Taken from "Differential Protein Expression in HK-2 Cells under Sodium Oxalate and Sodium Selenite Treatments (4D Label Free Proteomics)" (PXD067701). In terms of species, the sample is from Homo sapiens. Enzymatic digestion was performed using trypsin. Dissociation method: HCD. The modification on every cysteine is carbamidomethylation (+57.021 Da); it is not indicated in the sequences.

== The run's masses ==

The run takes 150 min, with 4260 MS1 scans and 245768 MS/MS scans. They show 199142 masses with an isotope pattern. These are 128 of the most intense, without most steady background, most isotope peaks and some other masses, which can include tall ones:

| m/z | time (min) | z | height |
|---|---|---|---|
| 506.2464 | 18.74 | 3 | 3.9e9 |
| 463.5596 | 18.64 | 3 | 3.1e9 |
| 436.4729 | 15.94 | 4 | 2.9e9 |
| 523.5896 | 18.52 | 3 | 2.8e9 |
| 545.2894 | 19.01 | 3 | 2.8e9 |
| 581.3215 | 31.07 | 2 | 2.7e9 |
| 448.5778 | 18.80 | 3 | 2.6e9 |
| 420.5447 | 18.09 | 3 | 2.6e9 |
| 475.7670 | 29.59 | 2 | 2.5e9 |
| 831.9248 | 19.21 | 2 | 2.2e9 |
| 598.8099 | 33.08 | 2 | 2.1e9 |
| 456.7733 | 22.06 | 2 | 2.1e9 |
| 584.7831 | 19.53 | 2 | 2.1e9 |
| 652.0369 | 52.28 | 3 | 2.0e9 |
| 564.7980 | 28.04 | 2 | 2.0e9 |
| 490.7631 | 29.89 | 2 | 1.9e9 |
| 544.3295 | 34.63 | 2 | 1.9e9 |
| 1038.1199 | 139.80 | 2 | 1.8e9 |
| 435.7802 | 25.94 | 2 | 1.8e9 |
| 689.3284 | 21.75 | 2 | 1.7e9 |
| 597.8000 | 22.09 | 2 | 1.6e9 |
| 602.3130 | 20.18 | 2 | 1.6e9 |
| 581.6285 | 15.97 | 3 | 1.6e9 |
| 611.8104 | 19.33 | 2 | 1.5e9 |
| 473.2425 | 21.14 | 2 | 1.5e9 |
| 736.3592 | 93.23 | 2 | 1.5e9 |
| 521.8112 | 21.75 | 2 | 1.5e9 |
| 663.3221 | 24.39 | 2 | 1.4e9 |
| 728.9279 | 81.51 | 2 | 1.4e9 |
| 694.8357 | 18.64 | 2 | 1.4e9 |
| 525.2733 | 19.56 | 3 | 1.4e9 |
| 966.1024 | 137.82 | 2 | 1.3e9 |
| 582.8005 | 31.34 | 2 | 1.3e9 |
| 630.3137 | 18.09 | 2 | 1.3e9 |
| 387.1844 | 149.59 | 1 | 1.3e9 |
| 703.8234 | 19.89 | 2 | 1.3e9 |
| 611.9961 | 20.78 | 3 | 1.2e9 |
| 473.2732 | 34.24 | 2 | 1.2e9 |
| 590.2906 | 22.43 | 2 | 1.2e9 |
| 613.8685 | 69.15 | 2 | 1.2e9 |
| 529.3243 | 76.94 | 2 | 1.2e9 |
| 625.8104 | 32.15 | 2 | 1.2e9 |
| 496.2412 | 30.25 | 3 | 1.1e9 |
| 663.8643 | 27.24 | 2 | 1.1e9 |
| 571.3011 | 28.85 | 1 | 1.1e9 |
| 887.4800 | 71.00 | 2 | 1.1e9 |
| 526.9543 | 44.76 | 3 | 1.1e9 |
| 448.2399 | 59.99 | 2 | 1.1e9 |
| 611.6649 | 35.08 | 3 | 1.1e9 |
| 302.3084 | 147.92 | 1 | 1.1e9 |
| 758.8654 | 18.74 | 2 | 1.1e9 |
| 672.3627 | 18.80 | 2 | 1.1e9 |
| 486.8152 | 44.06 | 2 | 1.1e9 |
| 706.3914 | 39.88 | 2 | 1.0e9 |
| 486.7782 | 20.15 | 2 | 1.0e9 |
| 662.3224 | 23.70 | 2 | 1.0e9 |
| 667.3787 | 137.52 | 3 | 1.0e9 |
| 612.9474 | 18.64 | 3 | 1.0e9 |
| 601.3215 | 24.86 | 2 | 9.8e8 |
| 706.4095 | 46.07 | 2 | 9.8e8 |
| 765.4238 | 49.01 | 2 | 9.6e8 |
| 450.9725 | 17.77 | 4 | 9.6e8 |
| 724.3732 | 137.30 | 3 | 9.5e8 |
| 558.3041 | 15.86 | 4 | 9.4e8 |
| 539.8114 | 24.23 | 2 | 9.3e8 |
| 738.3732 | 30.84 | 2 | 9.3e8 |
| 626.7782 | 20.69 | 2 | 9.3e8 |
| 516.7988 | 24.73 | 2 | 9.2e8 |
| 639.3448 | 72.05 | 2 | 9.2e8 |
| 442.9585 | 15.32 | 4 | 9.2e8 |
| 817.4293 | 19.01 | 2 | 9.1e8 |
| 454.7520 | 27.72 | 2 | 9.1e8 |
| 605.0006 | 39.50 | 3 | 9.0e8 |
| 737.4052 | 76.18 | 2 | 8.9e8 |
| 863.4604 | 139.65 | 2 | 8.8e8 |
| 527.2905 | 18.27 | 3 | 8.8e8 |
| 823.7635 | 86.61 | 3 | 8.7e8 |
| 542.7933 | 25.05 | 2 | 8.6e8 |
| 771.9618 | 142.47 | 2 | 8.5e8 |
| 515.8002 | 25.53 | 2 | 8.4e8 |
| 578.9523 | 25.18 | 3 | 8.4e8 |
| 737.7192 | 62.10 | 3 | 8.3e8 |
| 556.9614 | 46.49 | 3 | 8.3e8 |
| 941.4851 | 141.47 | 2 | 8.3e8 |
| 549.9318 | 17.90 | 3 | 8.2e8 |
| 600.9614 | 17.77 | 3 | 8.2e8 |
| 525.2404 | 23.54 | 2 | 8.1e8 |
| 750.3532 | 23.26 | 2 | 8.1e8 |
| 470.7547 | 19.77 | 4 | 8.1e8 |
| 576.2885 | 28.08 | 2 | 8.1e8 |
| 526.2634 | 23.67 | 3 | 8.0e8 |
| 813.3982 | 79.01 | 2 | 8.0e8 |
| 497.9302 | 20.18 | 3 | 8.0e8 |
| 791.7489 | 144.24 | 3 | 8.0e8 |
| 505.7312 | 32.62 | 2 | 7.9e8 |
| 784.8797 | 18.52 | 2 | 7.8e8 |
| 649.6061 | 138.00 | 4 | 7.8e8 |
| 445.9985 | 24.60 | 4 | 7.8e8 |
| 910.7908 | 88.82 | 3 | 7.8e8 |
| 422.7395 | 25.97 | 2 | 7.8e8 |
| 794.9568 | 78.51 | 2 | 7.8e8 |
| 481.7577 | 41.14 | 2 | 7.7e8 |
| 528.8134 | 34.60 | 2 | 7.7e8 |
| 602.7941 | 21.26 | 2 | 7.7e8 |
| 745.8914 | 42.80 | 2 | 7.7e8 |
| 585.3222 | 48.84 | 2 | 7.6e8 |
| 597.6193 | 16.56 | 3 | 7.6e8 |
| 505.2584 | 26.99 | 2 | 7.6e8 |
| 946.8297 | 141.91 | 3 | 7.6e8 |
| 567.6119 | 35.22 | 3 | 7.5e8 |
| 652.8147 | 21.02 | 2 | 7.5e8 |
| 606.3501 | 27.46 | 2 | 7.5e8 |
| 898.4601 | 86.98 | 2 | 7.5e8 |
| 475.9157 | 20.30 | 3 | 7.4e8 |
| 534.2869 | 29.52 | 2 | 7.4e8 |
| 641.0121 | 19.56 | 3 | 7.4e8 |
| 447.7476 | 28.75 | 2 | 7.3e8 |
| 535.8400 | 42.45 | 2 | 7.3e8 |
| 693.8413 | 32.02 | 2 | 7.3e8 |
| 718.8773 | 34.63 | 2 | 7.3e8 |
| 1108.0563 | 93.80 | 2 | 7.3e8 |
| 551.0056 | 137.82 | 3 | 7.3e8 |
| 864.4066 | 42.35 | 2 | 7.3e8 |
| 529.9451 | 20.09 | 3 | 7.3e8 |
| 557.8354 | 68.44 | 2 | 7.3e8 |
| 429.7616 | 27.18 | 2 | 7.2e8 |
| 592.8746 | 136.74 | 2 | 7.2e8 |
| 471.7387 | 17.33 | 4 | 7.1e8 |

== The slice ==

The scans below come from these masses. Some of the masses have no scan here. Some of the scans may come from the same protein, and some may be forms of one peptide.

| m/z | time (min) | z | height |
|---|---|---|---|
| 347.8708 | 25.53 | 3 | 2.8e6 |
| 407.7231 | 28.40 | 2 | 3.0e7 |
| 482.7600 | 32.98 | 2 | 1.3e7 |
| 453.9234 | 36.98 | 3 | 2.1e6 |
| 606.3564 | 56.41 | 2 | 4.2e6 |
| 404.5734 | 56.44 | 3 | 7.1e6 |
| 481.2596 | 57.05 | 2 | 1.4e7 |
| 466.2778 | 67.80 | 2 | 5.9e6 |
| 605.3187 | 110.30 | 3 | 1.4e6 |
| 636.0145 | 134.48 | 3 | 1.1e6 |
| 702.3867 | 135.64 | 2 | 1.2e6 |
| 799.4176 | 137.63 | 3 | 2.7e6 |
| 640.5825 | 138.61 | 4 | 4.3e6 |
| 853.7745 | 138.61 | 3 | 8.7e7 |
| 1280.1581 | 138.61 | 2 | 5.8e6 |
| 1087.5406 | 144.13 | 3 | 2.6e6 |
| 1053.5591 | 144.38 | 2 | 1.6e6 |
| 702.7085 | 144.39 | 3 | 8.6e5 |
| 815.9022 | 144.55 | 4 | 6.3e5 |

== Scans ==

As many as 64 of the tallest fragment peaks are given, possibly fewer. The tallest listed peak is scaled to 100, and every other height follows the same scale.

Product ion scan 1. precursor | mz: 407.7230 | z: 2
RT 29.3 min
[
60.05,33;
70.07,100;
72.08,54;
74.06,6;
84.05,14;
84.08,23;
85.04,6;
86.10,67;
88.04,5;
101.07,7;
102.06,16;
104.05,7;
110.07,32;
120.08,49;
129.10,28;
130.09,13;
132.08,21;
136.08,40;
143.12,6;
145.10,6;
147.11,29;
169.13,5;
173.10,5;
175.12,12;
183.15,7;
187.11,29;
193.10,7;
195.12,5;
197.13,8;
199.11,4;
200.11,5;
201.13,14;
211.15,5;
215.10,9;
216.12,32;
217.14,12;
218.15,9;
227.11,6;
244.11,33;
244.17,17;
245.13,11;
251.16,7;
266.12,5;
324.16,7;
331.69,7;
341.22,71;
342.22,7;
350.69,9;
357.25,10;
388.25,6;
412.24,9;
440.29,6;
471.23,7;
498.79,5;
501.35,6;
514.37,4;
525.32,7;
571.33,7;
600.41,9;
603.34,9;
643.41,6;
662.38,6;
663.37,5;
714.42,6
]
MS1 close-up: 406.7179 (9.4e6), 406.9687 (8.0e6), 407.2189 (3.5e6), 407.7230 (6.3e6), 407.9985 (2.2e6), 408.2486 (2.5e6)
Shortlist:
#1 GWMVPPK (confidence 0.98)
Fragment matches:
imm. P	70.07
imm. V	72.08
imm. K-NH3	84.08
imm. M	104.05
y(1)-H2O	129.10
y(1)-NH3	130.09
y(1)	147.11
a(2)	216.12
b(2)	244.11
y(2)	244.17
y(3)	341.22
y(4)	440.29
y(5)	571.33

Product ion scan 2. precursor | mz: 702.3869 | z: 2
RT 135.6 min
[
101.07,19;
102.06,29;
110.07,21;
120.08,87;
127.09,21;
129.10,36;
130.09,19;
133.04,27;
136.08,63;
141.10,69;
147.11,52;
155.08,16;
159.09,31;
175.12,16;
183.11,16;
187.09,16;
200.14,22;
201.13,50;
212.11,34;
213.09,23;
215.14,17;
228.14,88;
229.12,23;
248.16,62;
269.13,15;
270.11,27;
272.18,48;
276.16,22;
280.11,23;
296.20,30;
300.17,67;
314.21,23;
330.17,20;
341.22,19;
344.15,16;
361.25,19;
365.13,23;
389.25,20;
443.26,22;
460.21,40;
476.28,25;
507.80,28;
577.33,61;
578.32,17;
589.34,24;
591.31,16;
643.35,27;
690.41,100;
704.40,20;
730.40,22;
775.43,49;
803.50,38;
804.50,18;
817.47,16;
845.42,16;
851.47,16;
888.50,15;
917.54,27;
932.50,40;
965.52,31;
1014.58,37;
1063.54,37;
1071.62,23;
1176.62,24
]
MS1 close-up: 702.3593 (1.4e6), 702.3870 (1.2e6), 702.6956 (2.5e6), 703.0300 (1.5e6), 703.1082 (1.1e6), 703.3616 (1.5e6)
Shortlist:
#1 INLMDILEVDTK (confidence 0.99)
Fragment matches:
imm. E	102.06
y(1)-H2O	129.10
y(1)-NH3	130.09
y(1)	147.11
a(2)	200.14
b(2)	228.14
y(2)	248.16
b(3)	341.22
y(5)	591.31
y(6)	704.40
y(7)	817.47
y(8)	932.50
y(9)	1063.54
y(10)	1176.62

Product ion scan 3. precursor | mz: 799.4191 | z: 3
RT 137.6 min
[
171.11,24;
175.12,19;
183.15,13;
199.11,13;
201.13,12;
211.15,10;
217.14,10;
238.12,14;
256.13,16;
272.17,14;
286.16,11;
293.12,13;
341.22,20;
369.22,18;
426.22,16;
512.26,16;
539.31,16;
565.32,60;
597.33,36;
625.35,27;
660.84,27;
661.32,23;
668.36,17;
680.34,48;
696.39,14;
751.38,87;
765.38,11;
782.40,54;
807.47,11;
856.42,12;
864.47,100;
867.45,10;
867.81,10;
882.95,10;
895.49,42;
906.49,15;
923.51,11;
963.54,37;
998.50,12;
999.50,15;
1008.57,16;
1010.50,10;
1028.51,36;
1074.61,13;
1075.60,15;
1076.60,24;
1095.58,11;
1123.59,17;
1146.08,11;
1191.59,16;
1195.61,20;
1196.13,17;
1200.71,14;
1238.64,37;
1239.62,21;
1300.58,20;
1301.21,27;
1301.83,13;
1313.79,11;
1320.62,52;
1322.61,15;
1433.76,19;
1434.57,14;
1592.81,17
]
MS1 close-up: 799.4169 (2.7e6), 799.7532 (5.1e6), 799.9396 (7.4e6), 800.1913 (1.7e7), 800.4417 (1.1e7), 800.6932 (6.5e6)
Shortlist:
#1 GLFQHICTAYELVLADGSFVR (confidence 0.99)
Fragment matches:
b(2)	171.11
y(1)	175.12
y(5)	565.32
y(6)	680.34
b(6)	696.39
y(7)	751.38
b(7)	856.42
y(8)	864.47
y(9)	963.54
b(9)-H2O	1010.50
b(9)	1028.51
b(11)	1320.62

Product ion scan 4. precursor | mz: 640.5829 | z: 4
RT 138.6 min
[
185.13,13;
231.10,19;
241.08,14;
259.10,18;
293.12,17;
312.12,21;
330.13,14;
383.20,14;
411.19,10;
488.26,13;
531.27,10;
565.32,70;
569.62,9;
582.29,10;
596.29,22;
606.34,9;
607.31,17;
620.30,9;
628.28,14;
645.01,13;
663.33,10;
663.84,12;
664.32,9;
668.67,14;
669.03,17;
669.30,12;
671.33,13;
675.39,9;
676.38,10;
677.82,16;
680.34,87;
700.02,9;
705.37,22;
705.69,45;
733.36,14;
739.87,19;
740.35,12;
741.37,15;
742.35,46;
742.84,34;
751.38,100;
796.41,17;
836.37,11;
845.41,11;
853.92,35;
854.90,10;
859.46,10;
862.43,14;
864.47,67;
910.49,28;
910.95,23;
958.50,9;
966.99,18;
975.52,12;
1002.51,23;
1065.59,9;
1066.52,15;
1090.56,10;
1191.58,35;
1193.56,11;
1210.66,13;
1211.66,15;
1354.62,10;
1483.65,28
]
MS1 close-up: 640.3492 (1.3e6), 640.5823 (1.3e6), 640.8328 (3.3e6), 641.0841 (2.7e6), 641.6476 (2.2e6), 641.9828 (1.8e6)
Compared with scan 3, the neutral mass is about 163.07 Da heavier. Recurring here: that scan's y(5), y(6), y(7) and y(8). Moved by the same mass: that scan's b(6) to 859.46 (b(7) here), b(9) to 1191.58 (b(10) here).
Shortlist:
#1 YGLFQHICTAYELVLADGSFVR (confidence 0.90)
Fragment matches:
y(5)	565.32
b(10)^2	596.29
b(11)-NH3^2	669.30
b(11)^2	677.82
y(6)	680.34
y(7)-H2O	733.36
b(12)^2	742.35
y(7)	751.38
b(7)	859.46
y(8)	864.47
y(17)-H2O^2	966.99
b(10)	1191.58
b(11)	1354.62
b(12)	1483.65

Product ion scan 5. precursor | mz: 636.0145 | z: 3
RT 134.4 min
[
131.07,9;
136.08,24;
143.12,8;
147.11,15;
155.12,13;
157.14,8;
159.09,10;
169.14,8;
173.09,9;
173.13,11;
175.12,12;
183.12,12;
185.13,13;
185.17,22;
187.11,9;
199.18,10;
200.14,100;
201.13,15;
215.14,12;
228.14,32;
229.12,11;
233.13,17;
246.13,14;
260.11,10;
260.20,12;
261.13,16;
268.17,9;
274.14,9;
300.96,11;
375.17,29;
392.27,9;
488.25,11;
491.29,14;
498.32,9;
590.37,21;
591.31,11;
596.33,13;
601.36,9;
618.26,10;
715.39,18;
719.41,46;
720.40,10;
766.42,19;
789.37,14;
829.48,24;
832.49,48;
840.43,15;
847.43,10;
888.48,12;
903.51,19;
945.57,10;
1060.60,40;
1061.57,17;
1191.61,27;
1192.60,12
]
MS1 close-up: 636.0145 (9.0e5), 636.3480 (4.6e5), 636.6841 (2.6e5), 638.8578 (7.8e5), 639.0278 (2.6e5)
Shortlist:
#1 NIM[+15.9949]INLMDILEVDTKK (confidence 0.99)
Fragment matches:
y(1)	147.11
a(2)	200.14
b(2)	228.14
b(3)	375.17
b(4)	488.25
y(4)	491.29
y(10)^2	596.33
b(6)	715.39
y(6)	719.41
y(13)^2	766.42
y(7)	832.49
y(8)	945.57
y(9)	1060.60

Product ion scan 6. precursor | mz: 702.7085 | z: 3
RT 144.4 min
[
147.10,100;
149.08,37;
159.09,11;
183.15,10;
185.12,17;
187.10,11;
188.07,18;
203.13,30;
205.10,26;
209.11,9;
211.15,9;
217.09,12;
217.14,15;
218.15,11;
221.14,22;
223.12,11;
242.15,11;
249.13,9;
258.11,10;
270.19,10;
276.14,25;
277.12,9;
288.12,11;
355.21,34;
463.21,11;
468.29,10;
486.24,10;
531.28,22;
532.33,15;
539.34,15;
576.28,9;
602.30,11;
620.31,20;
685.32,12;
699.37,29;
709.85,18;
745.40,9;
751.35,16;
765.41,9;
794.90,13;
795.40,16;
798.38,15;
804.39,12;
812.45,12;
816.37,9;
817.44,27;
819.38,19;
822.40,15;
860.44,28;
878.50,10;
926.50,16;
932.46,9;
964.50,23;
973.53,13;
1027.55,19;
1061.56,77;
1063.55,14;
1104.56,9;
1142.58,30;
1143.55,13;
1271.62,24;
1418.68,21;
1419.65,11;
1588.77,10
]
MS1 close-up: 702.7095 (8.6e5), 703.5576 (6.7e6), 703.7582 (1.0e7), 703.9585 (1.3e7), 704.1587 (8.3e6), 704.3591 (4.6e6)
Shortlist:
#1 FWELQDIIPFGNNPIFR (confidence 0.90)
Fragment matches:
imm. W	159.09
b(3)	463.21
y(9)^2	531.28
y(4)	532.33
b(4)	576.28
y(7)	817.44
b(6)	819.38
b(7)	932.46
y(8)	964.50
b(8)-H2O	1027.55
y(9)	1061.56
b(9)	1142.58

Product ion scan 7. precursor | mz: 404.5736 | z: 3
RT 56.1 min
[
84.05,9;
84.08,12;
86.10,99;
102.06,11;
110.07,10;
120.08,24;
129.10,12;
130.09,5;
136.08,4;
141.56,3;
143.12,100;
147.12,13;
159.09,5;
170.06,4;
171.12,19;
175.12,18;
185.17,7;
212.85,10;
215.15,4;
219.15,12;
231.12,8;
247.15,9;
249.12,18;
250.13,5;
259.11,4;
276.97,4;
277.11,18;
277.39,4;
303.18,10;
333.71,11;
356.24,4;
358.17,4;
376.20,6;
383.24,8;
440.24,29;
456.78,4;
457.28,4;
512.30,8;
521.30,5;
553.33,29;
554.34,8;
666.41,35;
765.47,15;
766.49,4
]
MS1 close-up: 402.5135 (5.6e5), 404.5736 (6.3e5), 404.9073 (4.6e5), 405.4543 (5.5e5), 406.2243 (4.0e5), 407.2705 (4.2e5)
Shortlist:
#1 GLEFVLIHQR (confidence 0.99)
Fragment matches:
imm. E-H2O	84.05
imm. L/I	86.10
imm. E	102.06
imm. H	110.07
imm. F	120.08
a(2)	143.12
b(2)	171.12
y(1)	175.12
int. FV-CO	219.15
int. FV	247.15
y(2)	303.18
y(5)^2	333.71
y(6)^2	383.24
y(3)	440.24
y(7)^2	456.78
y(7)^2 M+1	457.28
y(8)-H2O^2	512.30
y(8)^2	521.30
y(4)	553.33
y(5)	666.41
y(6)	765.47

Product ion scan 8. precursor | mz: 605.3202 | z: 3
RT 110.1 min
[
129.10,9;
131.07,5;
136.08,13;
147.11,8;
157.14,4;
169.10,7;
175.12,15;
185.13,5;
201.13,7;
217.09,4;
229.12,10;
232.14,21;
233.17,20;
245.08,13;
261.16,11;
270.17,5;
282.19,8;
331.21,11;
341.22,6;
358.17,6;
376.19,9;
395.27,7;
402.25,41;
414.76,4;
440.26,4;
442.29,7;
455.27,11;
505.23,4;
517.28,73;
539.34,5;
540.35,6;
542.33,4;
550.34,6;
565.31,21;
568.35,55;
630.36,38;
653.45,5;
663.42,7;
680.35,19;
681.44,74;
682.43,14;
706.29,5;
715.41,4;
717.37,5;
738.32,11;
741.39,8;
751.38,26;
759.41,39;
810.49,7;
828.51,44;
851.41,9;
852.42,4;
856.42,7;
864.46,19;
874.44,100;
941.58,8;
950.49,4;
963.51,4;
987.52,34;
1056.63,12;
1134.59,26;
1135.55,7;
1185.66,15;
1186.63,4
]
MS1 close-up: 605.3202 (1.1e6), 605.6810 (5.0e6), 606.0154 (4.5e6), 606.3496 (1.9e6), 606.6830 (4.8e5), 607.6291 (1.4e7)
Relative to scan 3, this peptide measures about 582.30 Da lighter. The peaks in common include scan 3's y(1), y(5), y(6), y(7) and y(8). Shifted by that mass: scan 3's b(11) to 738.32 (b(6) here).
Shortlist:
#1 ICTAYELVLADGSFVR (confidence 0.85)
Fragment matches:
imm. Y	136.08
y(1)	175.12
y(7)^2	376.19
y(5)	565.31
y(6)	680.35
b(6)	738.32
y(7)	751.38
b(7)	851.41
y(8)	864.46
b(8)	950.49
y(9)	963.51
b(10)	1134.59

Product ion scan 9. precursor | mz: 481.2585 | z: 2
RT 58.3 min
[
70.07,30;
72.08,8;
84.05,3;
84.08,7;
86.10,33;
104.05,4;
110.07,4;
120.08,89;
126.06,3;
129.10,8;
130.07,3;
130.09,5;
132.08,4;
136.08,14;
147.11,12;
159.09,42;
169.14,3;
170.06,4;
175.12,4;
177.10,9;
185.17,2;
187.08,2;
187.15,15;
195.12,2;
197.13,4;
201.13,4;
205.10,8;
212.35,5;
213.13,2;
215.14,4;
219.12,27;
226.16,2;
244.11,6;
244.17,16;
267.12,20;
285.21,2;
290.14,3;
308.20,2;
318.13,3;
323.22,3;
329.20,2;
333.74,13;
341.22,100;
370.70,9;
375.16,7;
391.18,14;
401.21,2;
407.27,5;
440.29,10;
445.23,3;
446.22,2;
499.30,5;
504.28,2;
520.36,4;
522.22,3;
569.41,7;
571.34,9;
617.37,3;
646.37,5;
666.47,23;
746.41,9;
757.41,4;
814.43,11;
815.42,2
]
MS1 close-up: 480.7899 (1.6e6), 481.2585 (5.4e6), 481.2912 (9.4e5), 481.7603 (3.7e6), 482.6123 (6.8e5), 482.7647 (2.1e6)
Compared with scan 1, this peptide measures about 147.07 Da heavier. Recurring here: that scan's y(1), y(2), y(3), y(4) and y(5). Shifted by that mass: scan 1's b(2) to 391.18 (b(3) here).
Shortlist:
#1 FGWMVPPK (confidence 0.99)
Fragment matches:
imm. P	70.07
imm. V	72.08
imm. K-NH3	84.08
imm. M	104.05
imm. F	120.08
y(1)-H2O	129.10
y(1)-NH3	130.09
y(1)	147.11
imm. W	159.09
int. VP-CO	169.14
a(2)	177.10
int. VP	197.13
b(2)	205.10
y(2)-H2O	226.16
int. GW	244.11
y(2)	244.17
int. WM-CO	290.14
int. WM	318.13
y(3)	341.22
y(6)-NH3^2	370.70
b(3)	391.18
y(4)	440.29
b(4)	522.22
y(5)	571.34
y(6)	757.41
y(7)	814.43

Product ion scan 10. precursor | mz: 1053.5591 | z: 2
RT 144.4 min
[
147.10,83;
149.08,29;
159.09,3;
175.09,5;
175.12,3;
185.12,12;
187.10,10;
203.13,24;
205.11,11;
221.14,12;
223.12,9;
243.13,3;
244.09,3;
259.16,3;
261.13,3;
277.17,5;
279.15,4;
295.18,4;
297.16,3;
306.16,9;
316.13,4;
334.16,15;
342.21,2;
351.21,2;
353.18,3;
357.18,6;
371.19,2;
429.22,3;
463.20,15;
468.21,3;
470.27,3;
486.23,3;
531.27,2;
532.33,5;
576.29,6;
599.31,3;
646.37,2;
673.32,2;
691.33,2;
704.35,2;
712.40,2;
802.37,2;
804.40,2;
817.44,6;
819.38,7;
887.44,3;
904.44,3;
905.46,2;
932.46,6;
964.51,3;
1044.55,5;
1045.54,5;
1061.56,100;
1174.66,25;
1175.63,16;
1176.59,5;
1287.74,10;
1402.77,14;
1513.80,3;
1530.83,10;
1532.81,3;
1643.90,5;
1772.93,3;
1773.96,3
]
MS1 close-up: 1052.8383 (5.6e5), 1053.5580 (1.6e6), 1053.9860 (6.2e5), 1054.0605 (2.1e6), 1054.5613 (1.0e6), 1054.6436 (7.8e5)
The same neutral mass as scan 6, at another charge and at about the same time. Shared peaks include scan 6's b(4), b(6), b(7), y(4), y(7), y(8), y(9) and y(9)^2.
Shortlist:
#1 FWELQDIIPFGNNPIFR (confidence 0.99)
Fragment matches:
imm. W	159.09
y(1)	175.12
int. QD	244.09
a(2)	306.16
int. WE	316.13
b(2)	334.16
int. DII	342.21
int. ELQ-H2O	353.18
int. LQD	357.18
int. ELQ	371.19
int. WEL	429.22
b(3)	463.20
int. ELQD	486.23
y(9)^2	531.27
y(4)	532.33
b(4)	576.29
y(5)	646.37
b(5)	704.35
y(7)	817.44
b(6)	819.38
b(7)	932.46
y(8)	964.51
precursor-H2O^2	1044.55
b(8)	1045.54
y(9)	1061.56
y(10)	1174.66
y(11)	1287.74
y(12)	1402.77
y(13)-NH3	1513.80
y(13)	1530.83
y(14)	1643.90
y(15)	1772.93

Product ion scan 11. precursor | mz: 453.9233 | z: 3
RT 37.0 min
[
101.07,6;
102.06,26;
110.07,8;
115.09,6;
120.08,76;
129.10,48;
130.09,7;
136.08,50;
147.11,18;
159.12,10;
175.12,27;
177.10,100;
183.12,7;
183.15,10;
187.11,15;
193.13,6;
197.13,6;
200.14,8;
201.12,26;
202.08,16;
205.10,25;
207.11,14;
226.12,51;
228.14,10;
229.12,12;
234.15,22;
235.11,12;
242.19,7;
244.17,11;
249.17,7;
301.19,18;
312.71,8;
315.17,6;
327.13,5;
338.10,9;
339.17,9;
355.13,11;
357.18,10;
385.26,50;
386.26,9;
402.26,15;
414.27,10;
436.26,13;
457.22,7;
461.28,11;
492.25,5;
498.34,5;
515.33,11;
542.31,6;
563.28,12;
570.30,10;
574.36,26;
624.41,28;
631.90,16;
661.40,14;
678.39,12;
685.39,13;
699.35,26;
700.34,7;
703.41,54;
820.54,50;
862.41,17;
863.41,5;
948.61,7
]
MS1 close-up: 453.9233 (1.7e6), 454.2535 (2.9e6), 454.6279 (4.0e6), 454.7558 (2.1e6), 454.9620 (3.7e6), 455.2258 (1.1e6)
Shortlist:
#1 NREGLEYIPLR (confidence 0.99)
Fragment matches:
imm. E	102.06
b(2)^2	136.08
y(1)	175.12
y(3)^2	193.13
y(3)	385.26
b(4)	457.22
y(4)	498.34
a(5)	542.31
b(5)	570.30
y(5)	661.40
b(6)	699.35
b(7)	862.41

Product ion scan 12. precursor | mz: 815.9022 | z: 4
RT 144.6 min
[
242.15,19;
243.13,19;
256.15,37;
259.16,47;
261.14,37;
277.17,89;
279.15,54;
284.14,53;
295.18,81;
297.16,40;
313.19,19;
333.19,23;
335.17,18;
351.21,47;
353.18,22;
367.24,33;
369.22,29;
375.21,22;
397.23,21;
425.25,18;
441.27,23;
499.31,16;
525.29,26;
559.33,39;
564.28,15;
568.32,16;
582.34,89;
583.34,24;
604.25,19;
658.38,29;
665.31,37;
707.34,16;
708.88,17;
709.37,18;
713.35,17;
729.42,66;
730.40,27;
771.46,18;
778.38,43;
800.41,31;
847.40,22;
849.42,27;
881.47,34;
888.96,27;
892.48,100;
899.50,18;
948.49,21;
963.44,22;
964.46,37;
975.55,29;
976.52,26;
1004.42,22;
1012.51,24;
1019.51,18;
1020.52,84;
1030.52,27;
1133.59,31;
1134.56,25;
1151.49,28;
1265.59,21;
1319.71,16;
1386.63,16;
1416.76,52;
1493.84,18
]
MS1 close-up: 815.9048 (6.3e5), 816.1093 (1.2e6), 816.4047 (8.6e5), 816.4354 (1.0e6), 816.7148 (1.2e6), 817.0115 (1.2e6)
Shortlist:
#1 CTPSENSDLFYAVPWSCGTLGFLVAAEIR (confidence 0.60)
Fragment matches:
y(6)	658.38
y(7)	771.46
y(16)^2	888.96
y(9)	975.55
b(10)	1151.49

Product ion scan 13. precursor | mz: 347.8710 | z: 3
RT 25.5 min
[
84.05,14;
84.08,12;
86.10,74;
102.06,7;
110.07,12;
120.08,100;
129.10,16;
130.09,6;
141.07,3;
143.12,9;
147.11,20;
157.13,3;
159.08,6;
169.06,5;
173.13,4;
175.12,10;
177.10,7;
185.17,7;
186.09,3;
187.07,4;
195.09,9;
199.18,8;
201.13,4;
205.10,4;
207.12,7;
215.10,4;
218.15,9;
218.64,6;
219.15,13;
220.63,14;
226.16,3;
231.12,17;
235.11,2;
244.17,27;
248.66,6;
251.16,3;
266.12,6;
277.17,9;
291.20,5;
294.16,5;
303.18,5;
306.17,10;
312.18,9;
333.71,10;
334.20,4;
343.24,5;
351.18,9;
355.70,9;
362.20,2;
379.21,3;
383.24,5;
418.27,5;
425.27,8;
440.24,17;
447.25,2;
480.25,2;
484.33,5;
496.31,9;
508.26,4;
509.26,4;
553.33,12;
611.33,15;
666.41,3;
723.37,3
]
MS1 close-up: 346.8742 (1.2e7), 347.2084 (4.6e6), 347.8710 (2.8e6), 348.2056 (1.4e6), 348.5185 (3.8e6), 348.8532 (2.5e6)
Compared with scan 7, this peptide measures about 170.11 Da lighter. Shared peaks include scan 7's y(1), y(2), y(3), y(4), y(5), y(5)^2 and y(6)^2.
Shortlist:
#1 EFVLIHQR (confidence 0.99)
Fragment matches:
imm. E-H2O	84.05
imm. L/I	86.10
a(1)	102.06
imm. H	110.07
imm. F	120.08
y(1)	175.12
y(3)^2	220.63
y(4)^2	277.17
y(2)	303.18
y(5)^2	333.71
int. IHQ	379.21
y(6)^2	383.24
y(3)	440.24
y(4)	553.33
y(5)	666.41

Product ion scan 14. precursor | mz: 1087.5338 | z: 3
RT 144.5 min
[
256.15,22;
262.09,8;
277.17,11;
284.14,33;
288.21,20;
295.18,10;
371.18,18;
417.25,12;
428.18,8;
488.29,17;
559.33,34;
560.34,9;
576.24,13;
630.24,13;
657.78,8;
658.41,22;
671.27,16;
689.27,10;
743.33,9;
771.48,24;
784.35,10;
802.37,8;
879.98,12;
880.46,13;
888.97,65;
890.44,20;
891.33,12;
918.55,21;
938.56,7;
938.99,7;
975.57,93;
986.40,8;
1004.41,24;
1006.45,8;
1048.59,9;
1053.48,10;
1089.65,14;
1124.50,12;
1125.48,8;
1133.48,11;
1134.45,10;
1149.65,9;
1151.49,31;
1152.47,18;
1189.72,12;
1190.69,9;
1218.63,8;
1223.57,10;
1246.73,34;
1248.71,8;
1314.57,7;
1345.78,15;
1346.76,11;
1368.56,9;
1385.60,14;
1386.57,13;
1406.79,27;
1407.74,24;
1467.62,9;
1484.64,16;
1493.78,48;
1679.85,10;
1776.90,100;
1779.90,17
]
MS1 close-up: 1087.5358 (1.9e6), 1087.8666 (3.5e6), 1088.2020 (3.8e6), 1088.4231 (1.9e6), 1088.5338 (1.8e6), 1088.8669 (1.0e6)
Shortlist:
#1 CTPSENSDLFYAVPWSCGTLGFLVAAEIR (confidence 0.99)
Fragment matches:
int. PW-CO	256.15
b(2)	262.09
int. PW	284.14
y(2)	288.21
int. PWS	371.18
y(3)	417.25
int. PSEN	428.18
y(4)	488.29
y(5)	559.33
y(6)	658.41
b(6)	689.27
y(7)	771.48
y(16)-H2O^2	879.98
y(16)-NH3^2	880.46
y(16)^2	888.97
b(8)	891.33
y(8)	918.55
y(9)	975.57
b(9)-H2O	986.40
b(9)	1004.41
b(10)-H2O	1133.48
b(10)-NH3	1134.45
b(10)	1151.49
y(11)	1189.72
y(12)	1246.73
b(11)	1314.57
b(12)-NH3	1368.56
b(12)	1385.60
y(13)	1406.79
b(13)-NH3	1467.62
b(13)	1484.64
y(14)	1493.78
y(15)	1679.85

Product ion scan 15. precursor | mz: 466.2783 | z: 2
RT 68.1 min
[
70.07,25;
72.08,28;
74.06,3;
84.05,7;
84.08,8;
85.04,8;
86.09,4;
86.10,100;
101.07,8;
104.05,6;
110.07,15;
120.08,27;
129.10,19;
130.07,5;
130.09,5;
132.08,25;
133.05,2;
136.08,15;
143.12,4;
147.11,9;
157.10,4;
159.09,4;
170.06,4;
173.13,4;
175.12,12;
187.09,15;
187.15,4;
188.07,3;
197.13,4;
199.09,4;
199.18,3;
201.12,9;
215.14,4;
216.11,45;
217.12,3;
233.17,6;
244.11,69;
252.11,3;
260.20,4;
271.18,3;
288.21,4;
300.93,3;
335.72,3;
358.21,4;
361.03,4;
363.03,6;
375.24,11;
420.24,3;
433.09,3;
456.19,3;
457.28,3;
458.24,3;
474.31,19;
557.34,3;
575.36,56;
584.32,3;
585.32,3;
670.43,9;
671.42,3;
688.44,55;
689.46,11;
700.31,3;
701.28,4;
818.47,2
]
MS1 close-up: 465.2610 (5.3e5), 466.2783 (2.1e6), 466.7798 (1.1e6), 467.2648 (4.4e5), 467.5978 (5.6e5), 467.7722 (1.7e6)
Shortlist:
#1 GWLTVSLR (confidence 0.99)
Fragment matches:
imm. V	72.08
imm. T	74.06
imm. L/I	86.10
imm. W	159.09
int. TV-CO	173.13
y(1)	175.12
int. LT-CO	187.15
int. LT-H2O	197.13
int. TV	201.12
int. LT	215.14
a(2)	216.11
a(2) M+1	217.12
b(2)	244.11
y(2)-NH3	271.18
y(2)	288.21
y(6)-H2O^2	335.72
y(3)-NH3	358.21
y(3)	375.24
y(4)-NH3	457.28
b(4)	458.24
y(4)	474.31
y(5)-H2O	557.34
y(5)	575.36
y(6)-H2O	670.43
y(6)-NH3	671.42
y(6)	688.44

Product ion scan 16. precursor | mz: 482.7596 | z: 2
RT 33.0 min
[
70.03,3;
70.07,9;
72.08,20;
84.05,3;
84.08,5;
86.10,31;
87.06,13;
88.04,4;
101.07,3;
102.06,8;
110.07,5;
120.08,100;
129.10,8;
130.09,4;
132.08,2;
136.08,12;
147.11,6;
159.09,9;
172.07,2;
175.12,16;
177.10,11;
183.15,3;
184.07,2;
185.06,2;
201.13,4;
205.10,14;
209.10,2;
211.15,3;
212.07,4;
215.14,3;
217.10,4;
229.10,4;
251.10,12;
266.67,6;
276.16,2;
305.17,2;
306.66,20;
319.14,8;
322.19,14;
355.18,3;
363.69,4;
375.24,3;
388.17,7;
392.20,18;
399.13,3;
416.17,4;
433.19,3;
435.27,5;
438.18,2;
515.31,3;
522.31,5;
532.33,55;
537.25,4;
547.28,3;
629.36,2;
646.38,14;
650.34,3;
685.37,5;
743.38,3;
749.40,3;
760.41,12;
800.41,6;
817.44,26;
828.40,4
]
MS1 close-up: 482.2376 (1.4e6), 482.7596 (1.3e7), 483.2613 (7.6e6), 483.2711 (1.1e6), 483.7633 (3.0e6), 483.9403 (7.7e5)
Against scan 10, the neutral mass is about 1141.60 Da lighter. Recurring here: scan 10's y(1), y(4), y(5) and y(7).
Shortlist:
#1 FGNNPIFR (confidence 0.99)
Fragment matches:
imm. P	70.07
imm. L/I	86.10
imm. N	87.06
imm. F	120.08
int. GN	172.07
y(1)	175.12
a(2)	177.10
int. PI-CO	183.15
b(2)	205.10
int. PI	211.15
int. NN	229.10
y(4)^2	266.67
y(2)-NH3	305.17
b(3)	319.14
y(2)	322.19
b(4)	433.19
y(3)	435.27
y(4)-NH3	515.31
y(4)	532.33
y(5)-NH3	629.36
y(5)	646.38
y(6)-NH3	743.38
y(6)	760.41
y(7)-NH3	800.41
y(7)	817.44

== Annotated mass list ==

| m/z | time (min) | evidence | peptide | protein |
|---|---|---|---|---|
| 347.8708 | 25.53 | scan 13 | EFVLIHQR | DHCR24 |
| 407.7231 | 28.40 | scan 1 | GWMVPPK | DHCR24 |
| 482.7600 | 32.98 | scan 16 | FGNNPIFR | DHCR24 |
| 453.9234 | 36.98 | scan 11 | NREGLEYIPLR | DHCR24 |
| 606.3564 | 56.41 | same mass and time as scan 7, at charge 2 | GLEFVLIHQR | DHCR24 |
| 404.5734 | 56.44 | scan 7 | GLEFVLIHQR | DHCR24 |
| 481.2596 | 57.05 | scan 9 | FGWMVPPK | DHCR24 |
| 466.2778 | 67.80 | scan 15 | GWLTVSLR | DHCR24 |
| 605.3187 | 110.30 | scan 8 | ICTAYELVLADGSFVR | DHCR24 |
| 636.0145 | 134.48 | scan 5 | NIM[+15.9949]INLMDILEVDTKK | DHCR24 |
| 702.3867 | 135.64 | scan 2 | INLMDILEVDTK | DHCR24 |
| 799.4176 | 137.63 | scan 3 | GLFQHICTAYELVLADGSFVR | DHCR24 |
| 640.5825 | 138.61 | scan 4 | YGLFQHICTAYELVLADGSFVR | DHCR24 |
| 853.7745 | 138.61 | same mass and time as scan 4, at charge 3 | YGLFQHICTAYELVLADGSFVR | DHCR24 |
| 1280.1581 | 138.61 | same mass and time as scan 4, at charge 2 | YGLFQHICTAYELVLADGSFVR | DHCR24 |
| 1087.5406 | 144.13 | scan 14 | CTPSENSDLFYAVPWSCGTLGFLVAAEIR | DHCR24 |
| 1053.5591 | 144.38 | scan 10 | FWELQDIIPFGNNPIFR | DHCR24 |
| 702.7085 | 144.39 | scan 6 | FWELQDIIPFGNNPIFR | DHCR24 |
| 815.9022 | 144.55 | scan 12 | CTPSENSDLFYAVPWSCGTLGFLVAAEIR (uncertain) | DHCR24, if the peptide is right |

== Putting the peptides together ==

- Scans 1, 2, 3, 4, 5, 6, 7, 8, 9, 10, 11, 13, 14, 15 and 16: 14 peptides of Delta(24)-sterol reductase (DHCR24, Q15392). These scans cover residues 22-31, 96-103, 113-128, 180-230, 315-325, 336-352 and 355-362 of its 516 residues. Scan 12 may belong here too.